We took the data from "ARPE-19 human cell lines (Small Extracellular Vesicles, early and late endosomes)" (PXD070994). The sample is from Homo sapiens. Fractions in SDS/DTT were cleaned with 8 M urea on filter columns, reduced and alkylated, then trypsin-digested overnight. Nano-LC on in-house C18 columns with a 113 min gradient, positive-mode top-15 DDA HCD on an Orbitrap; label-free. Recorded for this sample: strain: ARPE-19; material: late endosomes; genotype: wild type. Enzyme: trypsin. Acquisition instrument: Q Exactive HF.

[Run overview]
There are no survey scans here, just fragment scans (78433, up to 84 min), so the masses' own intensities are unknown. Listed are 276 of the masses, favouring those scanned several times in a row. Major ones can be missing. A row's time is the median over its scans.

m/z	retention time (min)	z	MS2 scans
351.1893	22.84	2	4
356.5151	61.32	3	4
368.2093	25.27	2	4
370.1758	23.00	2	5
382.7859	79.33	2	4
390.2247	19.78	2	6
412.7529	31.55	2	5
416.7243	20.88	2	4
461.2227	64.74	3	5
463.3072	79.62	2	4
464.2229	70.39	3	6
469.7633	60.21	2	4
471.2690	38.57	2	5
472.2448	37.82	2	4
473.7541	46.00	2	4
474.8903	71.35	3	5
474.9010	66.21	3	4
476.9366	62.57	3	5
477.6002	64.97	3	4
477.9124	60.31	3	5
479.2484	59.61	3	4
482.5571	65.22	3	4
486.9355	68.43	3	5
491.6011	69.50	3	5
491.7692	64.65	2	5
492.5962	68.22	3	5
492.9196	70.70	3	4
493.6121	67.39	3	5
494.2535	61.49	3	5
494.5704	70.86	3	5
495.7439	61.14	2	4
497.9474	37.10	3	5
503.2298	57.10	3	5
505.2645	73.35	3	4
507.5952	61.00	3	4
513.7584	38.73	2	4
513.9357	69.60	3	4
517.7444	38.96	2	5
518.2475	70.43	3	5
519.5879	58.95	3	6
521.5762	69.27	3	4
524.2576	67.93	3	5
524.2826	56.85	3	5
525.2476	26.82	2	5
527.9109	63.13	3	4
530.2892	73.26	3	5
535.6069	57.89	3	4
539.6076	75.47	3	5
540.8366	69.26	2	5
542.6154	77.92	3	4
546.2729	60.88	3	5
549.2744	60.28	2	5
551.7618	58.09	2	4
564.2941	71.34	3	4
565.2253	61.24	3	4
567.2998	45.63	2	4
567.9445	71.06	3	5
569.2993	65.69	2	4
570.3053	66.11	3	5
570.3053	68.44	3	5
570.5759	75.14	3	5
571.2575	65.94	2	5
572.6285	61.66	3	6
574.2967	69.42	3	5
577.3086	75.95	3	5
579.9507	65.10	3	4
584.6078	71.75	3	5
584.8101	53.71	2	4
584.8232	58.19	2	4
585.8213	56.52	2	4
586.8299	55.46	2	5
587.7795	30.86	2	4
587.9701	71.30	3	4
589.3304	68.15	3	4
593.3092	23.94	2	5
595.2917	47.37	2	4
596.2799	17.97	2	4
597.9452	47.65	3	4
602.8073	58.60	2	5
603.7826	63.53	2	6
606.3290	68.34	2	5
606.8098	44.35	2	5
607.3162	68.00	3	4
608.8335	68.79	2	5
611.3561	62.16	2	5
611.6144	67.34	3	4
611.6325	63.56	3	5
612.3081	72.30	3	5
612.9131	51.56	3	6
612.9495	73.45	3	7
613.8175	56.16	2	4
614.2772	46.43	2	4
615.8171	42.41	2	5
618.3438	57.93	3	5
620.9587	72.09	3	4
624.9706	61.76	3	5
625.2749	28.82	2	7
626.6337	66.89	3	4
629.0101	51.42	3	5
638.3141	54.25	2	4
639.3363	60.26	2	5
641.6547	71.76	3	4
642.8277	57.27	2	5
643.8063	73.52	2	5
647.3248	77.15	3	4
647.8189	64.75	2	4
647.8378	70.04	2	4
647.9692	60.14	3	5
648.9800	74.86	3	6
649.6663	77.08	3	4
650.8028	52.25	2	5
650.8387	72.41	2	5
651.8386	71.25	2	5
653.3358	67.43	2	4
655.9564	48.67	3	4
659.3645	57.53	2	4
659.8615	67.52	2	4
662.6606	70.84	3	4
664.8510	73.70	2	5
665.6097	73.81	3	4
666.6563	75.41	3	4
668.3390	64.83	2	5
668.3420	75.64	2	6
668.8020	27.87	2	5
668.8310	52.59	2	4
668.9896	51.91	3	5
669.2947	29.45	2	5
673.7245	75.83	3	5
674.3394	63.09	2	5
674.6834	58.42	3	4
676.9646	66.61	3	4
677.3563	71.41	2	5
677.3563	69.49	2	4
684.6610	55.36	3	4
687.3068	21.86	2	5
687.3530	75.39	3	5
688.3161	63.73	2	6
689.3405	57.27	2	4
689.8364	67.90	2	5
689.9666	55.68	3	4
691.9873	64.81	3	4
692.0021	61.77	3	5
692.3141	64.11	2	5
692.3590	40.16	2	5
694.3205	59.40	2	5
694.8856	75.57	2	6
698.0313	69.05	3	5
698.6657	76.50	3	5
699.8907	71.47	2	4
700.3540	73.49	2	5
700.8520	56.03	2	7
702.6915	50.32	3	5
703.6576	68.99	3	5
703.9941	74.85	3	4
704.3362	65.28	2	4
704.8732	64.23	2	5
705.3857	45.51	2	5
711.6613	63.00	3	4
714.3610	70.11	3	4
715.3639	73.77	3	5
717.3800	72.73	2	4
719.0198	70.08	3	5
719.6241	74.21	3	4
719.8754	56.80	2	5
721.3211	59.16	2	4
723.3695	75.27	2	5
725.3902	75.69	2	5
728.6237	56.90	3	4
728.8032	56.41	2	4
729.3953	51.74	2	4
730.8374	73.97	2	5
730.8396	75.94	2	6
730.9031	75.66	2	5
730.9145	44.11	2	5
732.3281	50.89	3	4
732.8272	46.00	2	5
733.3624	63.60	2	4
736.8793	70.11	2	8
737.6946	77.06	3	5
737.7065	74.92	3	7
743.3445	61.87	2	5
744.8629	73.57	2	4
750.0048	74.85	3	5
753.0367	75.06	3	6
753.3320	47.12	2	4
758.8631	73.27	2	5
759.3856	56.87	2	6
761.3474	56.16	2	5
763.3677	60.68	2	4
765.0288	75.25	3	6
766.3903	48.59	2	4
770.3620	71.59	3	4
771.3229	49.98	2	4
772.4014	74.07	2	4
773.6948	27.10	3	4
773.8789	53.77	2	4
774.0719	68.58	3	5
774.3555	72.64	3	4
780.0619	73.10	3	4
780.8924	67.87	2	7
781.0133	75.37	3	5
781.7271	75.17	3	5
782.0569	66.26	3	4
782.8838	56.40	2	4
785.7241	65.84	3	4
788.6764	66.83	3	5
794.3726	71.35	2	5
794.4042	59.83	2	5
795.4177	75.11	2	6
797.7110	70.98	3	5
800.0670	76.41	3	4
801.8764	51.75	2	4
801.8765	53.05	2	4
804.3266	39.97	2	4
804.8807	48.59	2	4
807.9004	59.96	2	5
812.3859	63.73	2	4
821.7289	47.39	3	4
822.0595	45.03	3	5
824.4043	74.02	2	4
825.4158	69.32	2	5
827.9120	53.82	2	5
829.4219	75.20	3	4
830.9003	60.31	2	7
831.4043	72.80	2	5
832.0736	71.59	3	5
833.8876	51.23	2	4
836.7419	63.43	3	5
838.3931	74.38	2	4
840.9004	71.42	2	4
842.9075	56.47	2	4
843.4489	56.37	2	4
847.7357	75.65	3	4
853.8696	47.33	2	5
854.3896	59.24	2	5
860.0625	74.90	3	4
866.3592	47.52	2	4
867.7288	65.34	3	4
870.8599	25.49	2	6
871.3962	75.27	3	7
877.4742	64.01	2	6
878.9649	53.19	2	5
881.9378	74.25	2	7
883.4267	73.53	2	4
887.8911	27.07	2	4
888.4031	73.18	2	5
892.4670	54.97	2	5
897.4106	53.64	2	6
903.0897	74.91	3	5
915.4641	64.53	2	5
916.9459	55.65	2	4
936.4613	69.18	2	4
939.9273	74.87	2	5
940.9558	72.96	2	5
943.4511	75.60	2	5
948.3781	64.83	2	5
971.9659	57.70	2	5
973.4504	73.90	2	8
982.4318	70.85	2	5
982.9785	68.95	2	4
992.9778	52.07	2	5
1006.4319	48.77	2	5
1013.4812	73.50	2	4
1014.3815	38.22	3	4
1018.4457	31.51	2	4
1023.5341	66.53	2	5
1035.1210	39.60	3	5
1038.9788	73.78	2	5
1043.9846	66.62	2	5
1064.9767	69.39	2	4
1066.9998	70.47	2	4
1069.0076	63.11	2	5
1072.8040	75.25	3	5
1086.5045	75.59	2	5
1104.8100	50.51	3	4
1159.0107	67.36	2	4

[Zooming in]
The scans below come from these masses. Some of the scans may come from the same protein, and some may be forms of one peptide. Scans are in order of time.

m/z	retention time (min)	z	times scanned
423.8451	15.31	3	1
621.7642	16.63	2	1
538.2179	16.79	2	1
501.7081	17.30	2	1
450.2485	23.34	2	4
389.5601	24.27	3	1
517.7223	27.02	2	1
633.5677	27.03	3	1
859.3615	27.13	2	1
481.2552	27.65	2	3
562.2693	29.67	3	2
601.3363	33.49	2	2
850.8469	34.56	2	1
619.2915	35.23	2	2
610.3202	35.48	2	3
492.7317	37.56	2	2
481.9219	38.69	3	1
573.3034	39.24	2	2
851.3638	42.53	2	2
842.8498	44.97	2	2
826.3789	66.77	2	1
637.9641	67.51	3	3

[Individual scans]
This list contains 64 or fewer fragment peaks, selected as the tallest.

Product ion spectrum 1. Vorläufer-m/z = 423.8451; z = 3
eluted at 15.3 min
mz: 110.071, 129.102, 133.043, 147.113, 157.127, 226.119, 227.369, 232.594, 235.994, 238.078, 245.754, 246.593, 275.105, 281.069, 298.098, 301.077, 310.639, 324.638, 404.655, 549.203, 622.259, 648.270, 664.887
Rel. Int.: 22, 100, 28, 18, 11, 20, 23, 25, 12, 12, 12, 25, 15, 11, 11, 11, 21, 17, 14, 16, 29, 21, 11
Annotated peaks:
147.11 → y1 +K
622.26 → y5
298.10 → b2 +C[+57.0215]H
246.59 → b4^2+ +GH
549.20 → b5 +G
275.11 → b5^2+
648.27 → b6 +V
324.64 → b6^2+
404.66 → b7^2+ +C[+57.0215]
129.10 → y1-H2O
133.04 → a1
110.07 → Imm-H
Possible peptides:
* C[+57.0215]HGHGVC[+57.0215]NSNK	near certain
Protein: Disintegrin and metalloproteinase domain-containing protein 9 (ADAM9, Q13443)

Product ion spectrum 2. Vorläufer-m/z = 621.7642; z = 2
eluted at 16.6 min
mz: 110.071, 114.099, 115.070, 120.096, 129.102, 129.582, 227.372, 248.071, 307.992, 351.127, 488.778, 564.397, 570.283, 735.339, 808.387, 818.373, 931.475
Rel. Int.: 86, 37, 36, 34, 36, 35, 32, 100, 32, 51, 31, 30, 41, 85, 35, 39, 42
Annotated peaks:
735.34 → y8
248.07 → b2 +SC[+57.0215]
818.37 → y9-CH4SO
Possible peptides:
* SC[+57.0215]IM[+15.9949]NSGASGSR	toss-up
Protein: Disintegrin and metalloproteinase domain-containing protein 9 (ADAM9, Q13443), if the peptide is right

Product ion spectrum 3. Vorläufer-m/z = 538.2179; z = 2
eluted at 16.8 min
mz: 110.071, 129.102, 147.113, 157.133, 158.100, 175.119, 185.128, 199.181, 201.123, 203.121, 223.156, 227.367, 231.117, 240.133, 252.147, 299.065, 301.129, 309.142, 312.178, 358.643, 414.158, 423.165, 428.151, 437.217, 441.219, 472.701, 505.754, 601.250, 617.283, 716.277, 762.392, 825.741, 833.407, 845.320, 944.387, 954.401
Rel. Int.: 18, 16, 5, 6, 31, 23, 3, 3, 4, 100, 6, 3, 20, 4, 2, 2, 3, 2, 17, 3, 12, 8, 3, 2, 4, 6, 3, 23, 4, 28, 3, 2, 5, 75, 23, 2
Annotated peaks:
175.12 → y1 +R
312.18 → y2 +H
441.22 → y3 +E
601.25 → y4 +C[+57.0215]
301.13 → y4^2+
716.28 → y5 +D
358.64 → y5^2+
845.32 → y6 +E
423.17 → y6^2+
944.39 → y7 +V
472.70 → y7^2+
231.12 → b2 +MV
414.16 → y6-H2O^2+
203.12 → a2
110.07 → Imm-H
Possible peptides:
* MVEDC[+57.0215]EHR	near certain
Protein: Golgi apparatus protein 1 (GLG1, Q92896)

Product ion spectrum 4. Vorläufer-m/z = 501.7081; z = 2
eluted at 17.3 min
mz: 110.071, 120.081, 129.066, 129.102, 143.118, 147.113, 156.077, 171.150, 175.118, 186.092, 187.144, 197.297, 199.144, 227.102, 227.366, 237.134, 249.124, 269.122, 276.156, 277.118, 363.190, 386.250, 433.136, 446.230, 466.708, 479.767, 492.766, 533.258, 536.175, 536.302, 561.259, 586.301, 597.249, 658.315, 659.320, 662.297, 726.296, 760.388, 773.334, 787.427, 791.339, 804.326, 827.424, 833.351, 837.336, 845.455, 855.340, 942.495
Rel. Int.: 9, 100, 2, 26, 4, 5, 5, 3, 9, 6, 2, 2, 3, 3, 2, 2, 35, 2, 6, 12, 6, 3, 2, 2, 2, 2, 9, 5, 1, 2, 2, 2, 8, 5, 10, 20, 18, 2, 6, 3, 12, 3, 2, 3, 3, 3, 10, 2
Annotated peaks:
147.11 → y1 +K
276.16 → y2 +E
363.19 → y3 +S
597.25 → y5 +SM[+15.9949]
726.30 → y6 +E
855.34 → y7 +E
277.12 → b2 +FE
129.10 → y1-H2O
533.26 → y5-CH4SO
662.30 → y6-CH4SO
791.34 → y7-CH4SO
837.34 → y7-H2O
249.12 → a2
120.08 → Imm-F
Possible peptides:
* FEESM[+15.9949]SEK	near certain
Protein: Golgi apparatus protein 1 (GLG1, Q92896)

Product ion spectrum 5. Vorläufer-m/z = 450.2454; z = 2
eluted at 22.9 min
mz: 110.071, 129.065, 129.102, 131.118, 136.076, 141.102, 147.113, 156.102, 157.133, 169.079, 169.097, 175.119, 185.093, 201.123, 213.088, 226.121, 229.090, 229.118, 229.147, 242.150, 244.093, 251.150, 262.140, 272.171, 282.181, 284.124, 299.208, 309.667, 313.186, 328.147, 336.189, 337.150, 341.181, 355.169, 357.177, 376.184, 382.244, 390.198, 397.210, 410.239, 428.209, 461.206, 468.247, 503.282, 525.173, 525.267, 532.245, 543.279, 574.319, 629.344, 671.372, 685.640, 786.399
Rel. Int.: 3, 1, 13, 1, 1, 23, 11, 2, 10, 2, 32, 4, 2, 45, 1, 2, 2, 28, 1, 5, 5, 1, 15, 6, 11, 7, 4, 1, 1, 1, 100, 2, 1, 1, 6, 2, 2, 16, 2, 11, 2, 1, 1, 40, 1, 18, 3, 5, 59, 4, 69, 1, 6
Annotated peaks:
147.11 → y1 +K
262.14 → y2 +D
390.20 → y3 +Q
503.28 → y4 +L
574.32 → y5 +A
671.37 → y6 +P
336.19 → y6^2+
786.40 → y7 +D
229.12 → b2 +LD
397.21 → b4 +PA
129.10 → y1-H2O
201.12 → a2
141.10 → internal-PA-CO
169.10 → internal-PA
185.09 → internal-DP-CO
213.09 → internal-DP
242.15 → internal-LQ
244.09 → internal-QD
282.18 → internal-PAL
284.12 → internal-DPA
313.19 → internal-ALQ
357.18 → internal-LQD
410.24 → internal-PALQ
525.27 → internal-PALQD
Possible peptides:
* LDPALQDK	near certain
Protein: Golgi apparatus protein 1 (GLG1, Q92896)

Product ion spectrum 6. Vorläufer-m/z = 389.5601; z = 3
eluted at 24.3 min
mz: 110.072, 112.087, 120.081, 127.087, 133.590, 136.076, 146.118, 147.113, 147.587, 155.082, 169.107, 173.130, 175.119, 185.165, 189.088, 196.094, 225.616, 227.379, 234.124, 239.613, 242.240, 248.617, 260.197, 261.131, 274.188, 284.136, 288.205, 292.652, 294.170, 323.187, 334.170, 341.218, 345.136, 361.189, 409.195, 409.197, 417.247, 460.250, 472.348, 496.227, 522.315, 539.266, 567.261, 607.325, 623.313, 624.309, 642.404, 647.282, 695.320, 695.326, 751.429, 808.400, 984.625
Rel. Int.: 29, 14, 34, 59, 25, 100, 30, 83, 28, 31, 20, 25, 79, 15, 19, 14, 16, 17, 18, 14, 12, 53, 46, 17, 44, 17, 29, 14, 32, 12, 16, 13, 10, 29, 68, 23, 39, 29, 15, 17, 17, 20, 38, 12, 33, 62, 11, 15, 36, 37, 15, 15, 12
Annotated peaks:
147.11 → y1 +K
260.20 → y2 +L
472.35 → y4 +LV
294.17 → b2 +RH
147.59 → b2^2+
409.20 → b3 +D
496.23 → b4 +S
248.62 → b4^2+
567.26 → b5 +A
284.14 → b5^2+
695.32 → b6 +Q
808.40 → b7 +L
196.09 → b3-H2O^2+
239.61 → b4-H2O^2+
539.27 → a5
341.22 → internal-QLV
110.07 → Imm-H
112.09 → Imm-R-NH3
Possible peptides:
* RHDSAQLVLK	near certain
Protein: Disintegrin and metalloproteinase domain-containing protein 9 (ADAM9, Q13443)

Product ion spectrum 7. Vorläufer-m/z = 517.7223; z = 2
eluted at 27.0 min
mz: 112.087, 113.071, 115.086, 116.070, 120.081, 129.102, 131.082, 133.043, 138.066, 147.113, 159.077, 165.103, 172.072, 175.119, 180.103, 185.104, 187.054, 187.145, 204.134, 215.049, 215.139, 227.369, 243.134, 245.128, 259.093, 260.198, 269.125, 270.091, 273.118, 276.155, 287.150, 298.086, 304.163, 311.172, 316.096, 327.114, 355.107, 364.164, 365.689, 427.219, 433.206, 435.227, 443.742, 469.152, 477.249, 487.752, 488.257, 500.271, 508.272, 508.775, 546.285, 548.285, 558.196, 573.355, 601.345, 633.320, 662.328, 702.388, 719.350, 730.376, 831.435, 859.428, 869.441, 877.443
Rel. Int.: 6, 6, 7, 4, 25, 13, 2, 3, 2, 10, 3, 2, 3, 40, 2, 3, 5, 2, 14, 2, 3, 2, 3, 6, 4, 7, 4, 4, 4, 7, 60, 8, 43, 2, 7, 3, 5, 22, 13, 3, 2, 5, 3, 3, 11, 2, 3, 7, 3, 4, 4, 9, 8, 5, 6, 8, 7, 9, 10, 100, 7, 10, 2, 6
Annotated peaks:
147.11 → y1 +K
204.13 → y2 +G
364.16 → y3 +C[+57.0215]
477.25 → y4 +L
548.29 → y5 +A
662.33 → y6 +N
719.35 → y7 +G
215.05 → b2 +C[+39.9949]A
316.10 → b3 +T
558.20 → b6 +GNA
129.10 → y1-H2O
298.09 → b3-H2O
355.11 → b4-H2O
469.15 → b5-H2O
187.05 → a2
273.12 → internal-TGN
133.04 → Imm-C(cam)
Possible peptides:
* C[+39.9949]ATGNALC[+57.0215]GK	likely
Protein: Disintegrin and metalloproteinase domain-containing protein 9 (ADAM9, Q13443), if the peptide is right

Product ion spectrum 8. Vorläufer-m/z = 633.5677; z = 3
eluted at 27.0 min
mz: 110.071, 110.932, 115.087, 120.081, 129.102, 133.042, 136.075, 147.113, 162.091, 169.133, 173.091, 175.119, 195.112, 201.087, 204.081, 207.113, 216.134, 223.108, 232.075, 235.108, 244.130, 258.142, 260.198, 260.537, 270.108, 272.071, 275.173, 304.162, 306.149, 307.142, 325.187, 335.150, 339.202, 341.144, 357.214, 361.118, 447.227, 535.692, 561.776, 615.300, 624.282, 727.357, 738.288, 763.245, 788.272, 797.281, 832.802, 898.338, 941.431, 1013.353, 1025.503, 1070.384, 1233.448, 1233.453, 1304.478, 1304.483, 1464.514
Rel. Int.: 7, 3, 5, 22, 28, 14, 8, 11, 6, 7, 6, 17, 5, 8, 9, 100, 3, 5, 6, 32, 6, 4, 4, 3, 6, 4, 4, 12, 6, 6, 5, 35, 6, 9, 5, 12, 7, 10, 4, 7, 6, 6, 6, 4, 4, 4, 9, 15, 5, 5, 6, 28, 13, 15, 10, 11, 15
Annotated peaks:
175.12 → y1 +R
335.15 → y2 +C[+57.0215]
898.34 → y6
1013.35 → y7 +D
1070.38 → y8 +G
535.69 → y8^2+
1233.45 → y9 +Y
1304.48 → y10 +A
1464.51 → y11 +C[+57.0215]
797.28 → y12^2+ +E
832.80 → y13^2+ +A
235.11 → b2 +SF
306.15 → b3 +A
788.27 → y12-H2O^2+
207.11 → a2
173.09 → internal-AE-CO
201.09 → internal-AE
204.08 → internal-C[+57.0215]A-CO
216.13 → internal-KD-CO
232.08 → internal-C[+57.0215]A
244.13 → internal-KD
361.12 → internal-AEC[+57.0215]
120.08 → Imm-F
133.04 → Imm-C(cam)
136.08 → Imm-Y
Possible peptides:
* SFAEC[+57.0215]AYGDC[+57.0215]C[+57.0215]KDC[+57.0215]R	near certain
Protein: Disintegrin and metalloproteinase domain-containing protein 9 (ADAM9, Q13443)

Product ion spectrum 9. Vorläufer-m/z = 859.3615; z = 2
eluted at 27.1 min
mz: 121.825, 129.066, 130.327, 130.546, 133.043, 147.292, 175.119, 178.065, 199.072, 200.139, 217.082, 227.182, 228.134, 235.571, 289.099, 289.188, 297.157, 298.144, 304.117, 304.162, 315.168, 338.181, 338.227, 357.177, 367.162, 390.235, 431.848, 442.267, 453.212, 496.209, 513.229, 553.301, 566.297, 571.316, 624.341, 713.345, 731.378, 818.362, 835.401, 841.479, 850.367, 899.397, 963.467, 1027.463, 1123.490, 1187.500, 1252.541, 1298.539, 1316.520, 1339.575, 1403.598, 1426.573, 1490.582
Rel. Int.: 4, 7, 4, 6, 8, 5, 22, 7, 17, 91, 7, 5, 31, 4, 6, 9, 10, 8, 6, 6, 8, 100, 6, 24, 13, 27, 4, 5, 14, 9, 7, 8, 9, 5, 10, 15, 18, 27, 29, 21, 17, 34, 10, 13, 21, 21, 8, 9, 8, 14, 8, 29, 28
Annotated peaks:
175.12 → y1 +R
338.18 → y2 +Y
453.21 → y3 +D
566.30 → y4 +L
713.35 → y5 +M[+15.9949]
899.40 → y7 +GE
1027.46 → y8 +Q
1187.50 → y9 +C[+57.0215]
1316.52 → y10 +E
1490.58 → y12 +SS
228.13 → b2 +QV
315.17 → b3 +S
835.40 → y7-CH4SO
1123.49 → y9-CH4SO
1252.54 → y10-CH4SO
1298.54 → y10-H2O
297.16 → b3-H2O
298.14 → b3-NH3
513.23 → b5-H2O
200.14 → a2
850.37 → p-H2O^2+
199.07 → internal-SE-H2O
217.08 → internal-SE
289.10 → internal-C[+57.0215]Q
304.12 → internal-SSE
133.04 → Imm-C(cam)
Possible peptides:
* QVSSEC[+57.0215]QGEM[+15.9949]LDYR	near certain
Protein: Golgi apparatus protein 1 (GLG1, Q92896)

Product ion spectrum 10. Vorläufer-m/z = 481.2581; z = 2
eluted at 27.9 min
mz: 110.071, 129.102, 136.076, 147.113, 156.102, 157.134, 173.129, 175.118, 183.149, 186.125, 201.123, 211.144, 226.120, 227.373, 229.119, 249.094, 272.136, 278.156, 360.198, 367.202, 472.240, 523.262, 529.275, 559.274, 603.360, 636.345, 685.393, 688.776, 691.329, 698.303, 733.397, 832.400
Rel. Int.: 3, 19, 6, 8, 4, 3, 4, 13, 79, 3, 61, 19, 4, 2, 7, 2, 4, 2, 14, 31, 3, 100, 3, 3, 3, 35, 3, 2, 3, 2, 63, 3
Annotated peaks:
175.12 → y1 +R
360.20 → y3 +AN
523.26 → y4 +Y
636.35 → y5 +I
733.40 → y6 +P
367.20 → y6^2+
229.12 → b2 +EV
272.14 → y2-NH3
201.12 → a2
183.15 → internal-PI-CO
211.14 → internal-PI
136.08 → Imm-Y
Possible peptides:
* EVPIYANR	near certain
Protein: Disintegrin and metalloproteinase domain-containing protein 9 (ADAM9, Q13443)

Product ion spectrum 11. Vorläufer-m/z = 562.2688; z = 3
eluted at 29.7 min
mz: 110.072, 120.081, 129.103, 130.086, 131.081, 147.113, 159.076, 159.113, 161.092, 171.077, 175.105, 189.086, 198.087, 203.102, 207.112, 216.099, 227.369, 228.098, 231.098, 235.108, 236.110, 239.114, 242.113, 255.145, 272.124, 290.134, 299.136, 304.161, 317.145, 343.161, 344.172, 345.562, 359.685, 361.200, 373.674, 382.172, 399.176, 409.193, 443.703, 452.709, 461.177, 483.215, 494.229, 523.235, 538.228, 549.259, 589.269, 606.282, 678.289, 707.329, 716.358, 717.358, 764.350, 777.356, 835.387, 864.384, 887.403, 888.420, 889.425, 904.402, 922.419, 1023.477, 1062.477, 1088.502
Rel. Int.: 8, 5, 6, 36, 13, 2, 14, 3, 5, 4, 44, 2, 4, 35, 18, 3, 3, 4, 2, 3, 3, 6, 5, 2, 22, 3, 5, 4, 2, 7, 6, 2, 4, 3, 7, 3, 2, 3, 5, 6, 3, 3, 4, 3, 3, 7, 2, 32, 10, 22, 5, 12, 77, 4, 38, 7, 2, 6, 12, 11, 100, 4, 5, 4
Annotated peaks:
147.11 → y1 +K
678.29 → y5
777.36 → y6 +V
864.38 → y7 +S
239.11 → b2 +TH
538.23 → b5 +PSD
129.10 → y1-H2O
130.09 → y1-NH3
110.07 → Imm-H
Possible peptides:
* THPSDLGLSVNC[+57.0215]QEK	very likely
Protein: SLIT and NTRK-like protein 4 (SLITRK4, Q8IW52)

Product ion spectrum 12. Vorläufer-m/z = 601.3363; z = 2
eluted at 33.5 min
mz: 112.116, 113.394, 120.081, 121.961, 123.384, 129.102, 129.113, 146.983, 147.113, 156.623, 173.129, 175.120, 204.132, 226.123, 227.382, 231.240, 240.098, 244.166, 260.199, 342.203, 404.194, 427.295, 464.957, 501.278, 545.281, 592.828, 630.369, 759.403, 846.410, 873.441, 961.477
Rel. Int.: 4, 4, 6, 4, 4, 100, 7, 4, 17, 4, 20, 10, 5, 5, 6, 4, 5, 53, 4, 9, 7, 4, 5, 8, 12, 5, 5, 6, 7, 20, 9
Annotated peaks:
147.11 → y1 +K
244.17 → y2 +P
404.19 → y3 +C[+57.0215]
630.37 → y5 +IL
759.40 → y6 +E
873.44 → y7 +N
501.28 → y8^2+ +K
129.10 → y1-H2O
173.13 → a2
592.83 → p-NH3^2+
Possible peptides:
* SLKNEILC[+57.0215]PK	near certain
Protein: SLIT and NTRK-like protein 4 (SLITRK4, Q8IW52)

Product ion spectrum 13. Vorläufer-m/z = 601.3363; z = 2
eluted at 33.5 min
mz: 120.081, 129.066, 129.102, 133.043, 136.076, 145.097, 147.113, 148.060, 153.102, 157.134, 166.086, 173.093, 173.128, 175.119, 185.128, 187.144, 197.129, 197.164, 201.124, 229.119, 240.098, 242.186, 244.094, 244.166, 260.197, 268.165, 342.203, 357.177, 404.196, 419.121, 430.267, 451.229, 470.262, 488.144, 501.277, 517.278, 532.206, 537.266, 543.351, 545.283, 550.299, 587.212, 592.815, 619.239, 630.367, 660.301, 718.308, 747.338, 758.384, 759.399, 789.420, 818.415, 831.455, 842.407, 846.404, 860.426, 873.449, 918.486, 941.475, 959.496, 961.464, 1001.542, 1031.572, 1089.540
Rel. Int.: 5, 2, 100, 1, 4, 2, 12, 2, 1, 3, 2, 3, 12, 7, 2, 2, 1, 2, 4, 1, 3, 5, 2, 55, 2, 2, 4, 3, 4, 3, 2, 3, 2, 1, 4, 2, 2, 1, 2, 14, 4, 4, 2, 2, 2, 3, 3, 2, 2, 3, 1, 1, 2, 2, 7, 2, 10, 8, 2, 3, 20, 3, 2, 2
Same precursor as scan 12 and at about the same time. Recurring here: that scan's y1, y2, y3, y5, y6, y7 and y8^2+.
Annotated peaks:
147.11 → y1 +K
244.17 → y2 +P
404.20 → y3 +C[+57.0215]
517.28 → y4 +L
630.37 → y5 +I
759.40 → y6 +E
873.45 → y7 +N
1001.54 → y8 +K
501.28 → y8^2+
201.12 → b2 +SL
129.10 → y1-H2O
941.48 → b8-NH3
173.13 → a2
592.82 → p-NH3^2+
357.18 → internal-NEI
470.26 → internal-NEIL
133.04 → Imm-C(cam)
Possible peptides:
* SLKNEILC[+57.0215]PK	near certain
Protein: SLIT and NTRK-like protein 4 (SLITRK4, Q8IW52)

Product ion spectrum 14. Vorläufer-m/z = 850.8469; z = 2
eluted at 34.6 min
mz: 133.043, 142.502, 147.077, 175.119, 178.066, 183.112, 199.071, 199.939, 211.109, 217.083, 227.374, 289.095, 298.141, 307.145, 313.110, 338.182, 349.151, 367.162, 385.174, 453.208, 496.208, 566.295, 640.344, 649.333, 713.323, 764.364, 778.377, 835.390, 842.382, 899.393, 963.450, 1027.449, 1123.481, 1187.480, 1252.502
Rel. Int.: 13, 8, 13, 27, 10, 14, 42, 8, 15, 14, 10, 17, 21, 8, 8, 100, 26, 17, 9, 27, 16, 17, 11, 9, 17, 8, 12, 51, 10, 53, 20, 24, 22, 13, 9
Against scan 9, this peptide measures about 17.03 Da lighter. Shared peaks include scan 9's y1, y2, y3, y4, y7, y8 and y9. Moved by the same mass: that scan's b2 to 211.11, b3 to 298.14.
Annotated peaks:
175.12 → y1 +R
338.18 → y2 +Y
453.21 → y3 +D
566.30 → y4 +L
713.32 → y5 +M[+15.9949]
842.38 → y6 +E
899.39 → y7 +G
1027.45 → y8 +Q
1187.48 → y9 +C[+57.0215]
211.11 → b2 +[-17.0265]-QV
298.14 → b3 +S
385.17 → b4 +S
649.33 → y5-CH4SO
778.38 → y6-CH4SO
835.39 → y7-CH4SO
963.45 → y8-CH4SO
1123.48 → y9-CH4SO
367.16 → b4-H2O
496.21 → b5-H2O
183.11 → a2
199.07 → internal-SE-H2O
217.08 → internal-SE
289.10 → internal-C[+57.0215]Q
133.04 → Imm-C(cam)
Possible peptides:
* [-17.0265]-QVSSEC[+57.0215]QGEM[+15.9949]LDYR	near certain
Protein: Golgi apparatus protein 1 (GLG1, Q92896)

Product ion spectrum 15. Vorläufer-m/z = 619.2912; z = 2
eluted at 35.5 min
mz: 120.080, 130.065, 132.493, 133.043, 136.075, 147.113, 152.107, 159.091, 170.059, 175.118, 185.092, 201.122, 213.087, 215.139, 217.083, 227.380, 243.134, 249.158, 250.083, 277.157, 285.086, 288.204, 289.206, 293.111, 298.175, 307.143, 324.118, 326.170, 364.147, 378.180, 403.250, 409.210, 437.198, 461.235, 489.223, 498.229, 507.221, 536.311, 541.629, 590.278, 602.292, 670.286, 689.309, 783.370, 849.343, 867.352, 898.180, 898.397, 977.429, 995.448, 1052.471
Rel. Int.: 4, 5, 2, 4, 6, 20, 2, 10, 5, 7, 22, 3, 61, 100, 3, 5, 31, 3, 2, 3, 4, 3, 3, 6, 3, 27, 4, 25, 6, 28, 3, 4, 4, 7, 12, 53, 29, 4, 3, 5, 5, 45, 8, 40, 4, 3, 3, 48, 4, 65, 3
Annotated peaks:
147.11 → y1 +K
307.14 → y2 +C[+57.0215]
378.18 → y3 +A
507.22 → y4 +E
670.29 → y5 +Y
783.37 → y6 +L
898.40 → y7 +D
995.45 → y8 +P
498.23 → y8^2+
243.13 → b2 +LE
977.43 → y8-H2O
489.22 → y8-H2O^2+
437.20 → b4-H2O
215.14 → a2
185.09 → internal-PD-CO
213.09 → internal-PD
249.16 → internal-LY-CO
277.16 → internal-LY
293.11 → internal-YE
326.17 → internal-PDL
364.15 → internal-YEA
689.31 → internal-PDLYEA
133.04 → Imm-C(cam)
136.08 → Imm-Y
Possible peptides:
* LEPDLYEAC[+57.0215]K	near certain
Protein: Golgi apparatus protein 1 (GLG1, Q92896)

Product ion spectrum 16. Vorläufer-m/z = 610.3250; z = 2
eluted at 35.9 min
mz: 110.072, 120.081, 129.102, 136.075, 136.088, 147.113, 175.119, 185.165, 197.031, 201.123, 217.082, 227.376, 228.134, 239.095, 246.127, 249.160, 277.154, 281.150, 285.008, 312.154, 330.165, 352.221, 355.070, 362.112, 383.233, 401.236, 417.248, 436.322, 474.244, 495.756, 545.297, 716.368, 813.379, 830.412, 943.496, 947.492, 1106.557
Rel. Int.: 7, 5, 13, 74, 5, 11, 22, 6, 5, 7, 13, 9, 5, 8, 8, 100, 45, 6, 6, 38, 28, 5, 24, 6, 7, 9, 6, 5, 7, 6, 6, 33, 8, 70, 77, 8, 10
Annotated peaks:
175.12 → y1 +R
417.25 → y3 +IE
716.37 → y6 +GNQ
830.41 → y7 +N
943.50 → y8 +L
1106.56 → y9 +Y
277.15 → b2 +LY
813.38 → y7-NH3
249.16 → a2
228.13 → internal-LN
136.08 → Imm-Y
Possible peptides:
* LYLNGNQIER	near certain
Protein: SLIT and NTRK-like protein 4 (SLITRK4, Q8IW52)

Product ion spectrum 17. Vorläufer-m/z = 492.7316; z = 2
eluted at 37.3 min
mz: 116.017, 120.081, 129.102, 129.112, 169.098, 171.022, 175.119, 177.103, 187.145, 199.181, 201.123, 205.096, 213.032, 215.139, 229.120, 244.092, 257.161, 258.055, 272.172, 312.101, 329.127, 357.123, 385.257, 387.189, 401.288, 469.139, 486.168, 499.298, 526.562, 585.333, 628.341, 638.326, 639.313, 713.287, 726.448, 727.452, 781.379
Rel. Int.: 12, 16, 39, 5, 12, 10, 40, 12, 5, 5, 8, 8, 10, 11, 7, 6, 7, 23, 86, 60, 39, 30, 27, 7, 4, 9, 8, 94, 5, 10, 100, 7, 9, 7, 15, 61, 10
Annotated peaks:
175.12 → y1 +R
272.17 → y2 +P
385.26 → y3 +L
499.30 → y4 +N
628.34 → y5 +E
258.06 → b2 +C[+57.0215]N[-17.0265]
357.12 → b3 +V
486.17 → b4 +E
713.29 → b6 +NL
469.14 → b4-NH3
329.13 → a3
201.12 → internal-VE-CO
229.12 → internal-VE
244.09 → internal-EN
129.11 → Imm-R
Possible peptides:
* C[+57.0215]N[-17.0265]VENLPR	likely
Protein: Golgi apparatus protein 1 (GLG1, Q92896), if the peptide is right

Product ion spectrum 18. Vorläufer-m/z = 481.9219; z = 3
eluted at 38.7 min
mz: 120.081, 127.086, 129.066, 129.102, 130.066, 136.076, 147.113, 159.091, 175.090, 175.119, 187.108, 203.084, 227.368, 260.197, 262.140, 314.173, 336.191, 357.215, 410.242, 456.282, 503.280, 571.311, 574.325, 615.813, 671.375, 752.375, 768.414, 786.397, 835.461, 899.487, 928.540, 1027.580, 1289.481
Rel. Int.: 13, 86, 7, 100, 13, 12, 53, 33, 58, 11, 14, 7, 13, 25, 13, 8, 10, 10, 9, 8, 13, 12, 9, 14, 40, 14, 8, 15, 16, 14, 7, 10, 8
Relative to scan 5, the neutral mass is about 544.27 Da heavier. The peaks in common include that scan's y1, y2, y4, y5, y6, y6^2+ and y7.
Annotated peaks:
147.11 → y1 +K
262.14 → y2 +D
503.28 → y4 +LQ
574.33 → y5 +A
671.38 → y6 +P
336.19 → y6^2+
786.40 → y7 +D
899.49 → y8 +L
1027.58 → y9 +K
203.08 → b2 +AM
129.10 → y1-H2O
175.09 → a2
357.22 → internal-KLD
410.24 → internal-PALQ
456.28 → internal-DVKL
Possible peptides:
* AMDVKLDPALQDK	near certain
Protein: Golgi apparatus protein 1 (GLG1, Q92896)

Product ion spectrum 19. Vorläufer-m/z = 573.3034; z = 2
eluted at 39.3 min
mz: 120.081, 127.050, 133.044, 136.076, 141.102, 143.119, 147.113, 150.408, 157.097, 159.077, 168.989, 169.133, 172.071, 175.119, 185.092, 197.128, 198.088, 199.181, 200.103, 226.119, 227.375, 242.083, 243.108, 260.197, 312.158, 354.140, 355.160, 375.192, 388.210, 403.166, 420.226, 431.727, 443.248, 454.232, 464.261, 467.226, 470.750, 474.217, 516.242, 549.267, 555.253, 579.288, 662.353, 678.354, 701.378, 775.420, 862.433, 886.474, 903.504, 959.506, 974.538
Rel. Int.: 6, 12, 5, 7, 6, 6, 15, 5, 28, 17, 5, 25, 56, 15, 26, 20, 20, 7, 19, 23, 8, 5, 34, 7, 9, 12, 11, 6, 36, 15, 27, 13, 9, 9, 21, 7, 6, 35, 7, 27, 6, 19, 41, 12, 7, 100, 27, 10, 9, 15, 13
Annotated peaks:
147.11 → y1 +K
260.20 → y2 +L
420.23 → y3 +C[+57.0215]
549.27 → y4 +E
662.35 → y5 +I
903.50 → y7 +QI
974.54 → y8 +A
172.07 → b2 +GN
243.11 → b3 +A
886.47 → y7-NH3
443.25 → y7-H2O^2+
354.14 → b4-NH3
467.23 → b5-NH3
403.17 → internal-IEC[+57.0215]
133.04 → Imm-C(cam)
Possible peptides:
* GNAQIIEC[+57.0215]LK	near certain
Protein: Golgi apparatus protein 1 (GLG1, Q92896)

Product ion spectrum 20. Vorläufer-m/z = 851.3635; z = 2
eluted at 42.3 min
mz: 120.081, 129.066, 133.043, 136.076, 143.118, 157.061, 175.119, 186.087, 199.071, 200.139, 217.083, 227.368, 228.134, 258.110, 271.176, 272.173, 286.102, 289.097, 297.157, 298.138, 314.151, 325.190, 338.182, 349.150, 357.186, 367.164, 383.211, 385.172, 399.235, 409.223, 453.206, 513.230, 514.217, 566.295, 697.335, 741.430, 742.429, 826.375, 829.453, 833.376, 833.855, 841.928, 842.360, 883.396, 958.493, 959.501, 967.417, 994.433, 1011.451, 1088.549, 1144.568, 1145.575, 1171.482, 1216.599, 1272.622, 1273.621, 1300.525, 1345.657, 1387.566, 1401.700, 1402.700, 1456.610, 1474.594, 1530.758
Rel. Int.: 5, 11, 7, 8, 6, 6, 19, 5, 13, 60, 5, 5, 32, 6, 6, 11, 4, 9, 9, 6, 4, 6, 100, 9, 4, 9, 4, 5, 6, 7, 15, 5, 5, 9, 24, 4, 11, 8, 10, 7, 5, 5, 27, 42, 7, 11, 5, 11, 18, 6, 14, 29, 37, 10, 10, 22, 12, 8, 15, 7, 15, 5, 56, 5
Relative to scan 9, this peptide measures about 16.00 Da lighter. Recurring here: scan 9's b2, y1, y2, y3 and y4. Shifted by that mass: that scan's y5 to 697.34, y7 to 883.40, y8 to 1011.45, y9 to 1171.48, y10 to 1300.53.
Annotated peaks:
175.12 → y1 +R
338.18 → y2 +Y
453.21 → y3 +D
566.30 → y4 +L
697.34 → y5 +M
826.38 → y6 +E
883.40 → y7 +G
1011.45 → y8 +Q
1171.48 → y9 +C[+57.0215]
1300.53 → y10 +E
1387.57 → y11 +S
1474.59 → y12 +S
228.13 → b2 +QV
994.43 → y8-NH3
297.16 → b3-H2O
298.14 → b3-NH3
385.17 → b4-NH3
513.23 → b5-H2O
514.22 → b5-NH3
200.14 → a2
842.36 → p-H2O^2+
186.09 → internal-QG
199.07 → internal-SE-H2O
217.08 → internal-SE
289.10 → internal-C[+57.0215]Q
133.04 → Imm-C(cam)
136.08 → Imm-Y
Possible peptides:
* QVSSEC[+57.0215]QGEMLDYR	near certain
Protein: Golgi apparatus protein 1 (GLG1, Q92896)

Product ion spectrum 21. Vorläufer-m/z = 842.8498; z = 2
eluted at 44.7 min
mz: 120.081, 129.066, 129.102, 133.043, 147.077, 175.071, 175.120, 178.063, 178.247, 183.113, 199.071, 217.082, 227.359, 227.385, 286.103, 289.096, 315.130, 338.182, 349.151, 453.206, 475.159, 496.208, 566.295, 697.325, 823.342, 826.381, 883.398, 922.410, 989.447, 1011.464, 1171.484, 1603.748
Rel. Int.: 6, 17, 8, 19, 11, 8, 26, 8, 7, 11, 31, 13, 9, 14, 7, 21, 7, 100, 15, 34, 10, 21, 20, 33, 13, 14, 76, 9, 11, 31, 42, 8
Relative to scan 14, this peptide measures about 15.99 Da lighter. Shared peaks include that scan's y1, y2, y3 and y4. Shifted by that mass: scan 14's y5 to 697.33, y6 to 826.38, y7 to 883.40, y8 to 1011.46, y9 to 1171.48.
Annotated peaks:
175.12 → y1 +R
338.18 → y2 +Y
453.21 → y3 +D
566.30 → y4 +L
697.33 → y5 +M
826.38 → y6 +E
883.40 → y7 +G
1011.46 → y8 +Q
1171.48 → y9 +C[+57.0215]
496.21 → b5-H2O
183.11 → a2
147.08 → internal-SS-CO
175.07 → internal-SS
199.07 → internal-SE-H2O
217.08 → internal-SE
289.10 → internal-C[+57.0215]Q
315.13 → internal-QGE
475.16 → internal-EC[+57.0215]QG
133.04 → Imm-C(cam)
Possible peptides:
* [-17.0265]-QVSSEC[+57.0215]QGEMLDYR	near certain
Protein: Golgi apparatus protein 1 (GLG1, Q92896)

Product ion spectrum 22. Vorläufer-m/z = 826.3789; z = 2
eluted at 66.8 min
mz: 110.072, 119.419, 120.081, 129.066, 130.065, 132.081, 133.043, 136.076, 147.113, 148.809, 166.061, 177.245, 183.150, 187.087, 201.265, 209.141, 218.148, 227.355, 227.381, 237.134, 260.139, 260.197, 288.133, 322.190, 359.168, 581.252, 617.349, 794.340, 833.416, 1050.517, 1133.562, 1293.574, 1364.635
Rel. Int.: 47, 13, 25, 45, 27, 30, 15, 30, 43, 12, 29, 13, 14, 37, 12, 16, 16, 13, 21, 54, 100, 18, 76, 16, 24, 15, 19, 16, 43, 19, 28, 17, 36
Annotated peaks:
147.11 → y1 +K
260.20 → y2 +L
617.35 → y5 +NGW
833.42 → y7 +SE
1133.56 → y10 +SNV
1293.57 → y11 +C[+57.0215]
1364.64 → y12 +A
288.13 → b2 +TW
359.17 → b3 +A
260.14 → a2
133.04 → Imm-C(cam)
Possible peptides:
* TWAC[+57.0215]SNVSENGWLK	near certain
Protein: Epithelial membrane protein 3 (EMP3, P54852)

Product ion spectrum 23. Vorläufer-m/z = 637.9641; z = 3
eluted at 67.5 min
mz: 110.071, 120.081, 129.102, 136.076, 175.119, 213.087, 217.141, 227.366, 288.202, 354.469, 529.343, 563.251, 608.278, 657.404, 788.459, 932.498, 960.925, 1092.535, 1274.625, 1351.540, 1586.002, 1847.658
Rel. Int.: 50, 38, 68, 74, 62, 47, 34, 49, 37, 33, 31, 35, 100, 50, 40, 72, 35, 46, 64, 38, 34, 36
Annotated peaks:
175.12 → y1 +R
288.20 → y2 +L
529.34 → y4 +LQ
657.40 → y5 +Q
932.50 → y8 +GSM
1092.54 → y9 +C[+57.0215]
608.28 → b6
213.09 → internal-PD
110.07 → Imm-H
Possible peptides:
* HEGLGNPDC[+57.0215]GSMQLQLR	near certain
Protein: SLIT and NTRK-like protein 4 (SLITRK4, Q8IW52)

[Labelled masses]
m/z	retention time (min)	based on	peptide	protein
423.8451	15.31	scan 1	C[+57.0215]HGHGVC[+57.0215]NSNK	ADAM9
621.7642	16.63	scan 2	SC[+57.0215]IM[+15.9949]NSGASGSR (uncertain)	ADAM9, if the peptide is right
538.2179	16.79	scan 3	MVEDC[+57.0215]EHR	GLG1
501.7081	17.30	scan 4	FEESM[+15.9949]SEK	GLG1
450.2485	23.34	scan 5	LDPALQDK	GLG1
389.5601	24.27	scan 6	RHDSAQLVLK	ADAM9
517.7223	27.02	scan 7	C[+39.9949]ATGNALC[+57.0215]GK (uncertain)	ADAM9, if the peptide is right
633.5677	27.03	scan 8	SFAEC[+57.0215]AYGDC[+57.0215]C[+57.0215]KDC[+57.0215]R	ADAM9
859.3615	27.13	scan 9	QVSSEC[+57.0215]QGEM[+15.9949]LDYR	GLG1
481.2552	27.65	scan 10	EVPIYANR	ADAM9
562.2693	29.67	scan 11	THPSDLGLSVNC[+57.0215]QEK	SLITRK4
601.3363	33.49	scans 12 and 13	SLKNEILC[+57.0215]PK	SLITRK4
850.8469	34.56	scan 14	[-17.0265]-QVSSEC[+57.0215]QGEM[+15.9949]LDYR	GLG1
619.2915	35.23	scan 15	LEPDLYEAC[+57.0215]K	GLG1
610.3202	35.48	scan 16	LYLNGNQIER	SLITRK4
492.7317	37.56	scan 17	C[+57.0215]N[-17.0265]VENLPR (uncertain)	GLG1, if the peptide is right
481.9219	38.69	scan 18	AMDVKLDPALQDK	GLG1
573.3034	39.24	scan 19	GNAQIIEC[+57.0215]LK	GLG1
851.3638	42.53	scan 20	QVSSEC[+57.0215]QGEMLDYR	GLG1
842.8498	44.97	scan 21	[-17.0265]-QVSSEC[+57.0215]QGEMLDYR	GLG1
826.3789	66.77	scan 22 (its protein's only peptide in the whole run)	TWAC[+57.0215]SNVSENGWLK	EMP3 (rests on one peptide)
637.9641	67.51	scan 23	HEGLGNPDC[+57.0215]GSMQLQLR	SLITRK4

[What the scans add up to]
- Scans 1, 6, 8 and 10: 4 peptides of Disintegrin and metalloproteinase domain-containing protein 9 (ADAM9, Q13443). These scans cover residues 297-306, 451-465, 650-660 and 765-772 of its 819 residues. Scans 2 and 7 may belong here too.
- Scans 3, 4, 5, 9, 14, 15, 18, 19, 20 and 21: 7 peptides of Golgi apparatus protein 1 (GLG1, Q92896). These scans cover residues 343-350, 414-427, 538-545, 626-638, 818-827 and 840-849 of its 1179 residues. Scan 17 may belong here too.
- Scans 11, 12, 13, 16 and 23: 4 peptides of SLIT and NTRK-like protein 4 (SLITRK4, Q8IW52). These scans cover residues 350-364, 430-439, 573-582 and 653-669 of its 837 residues.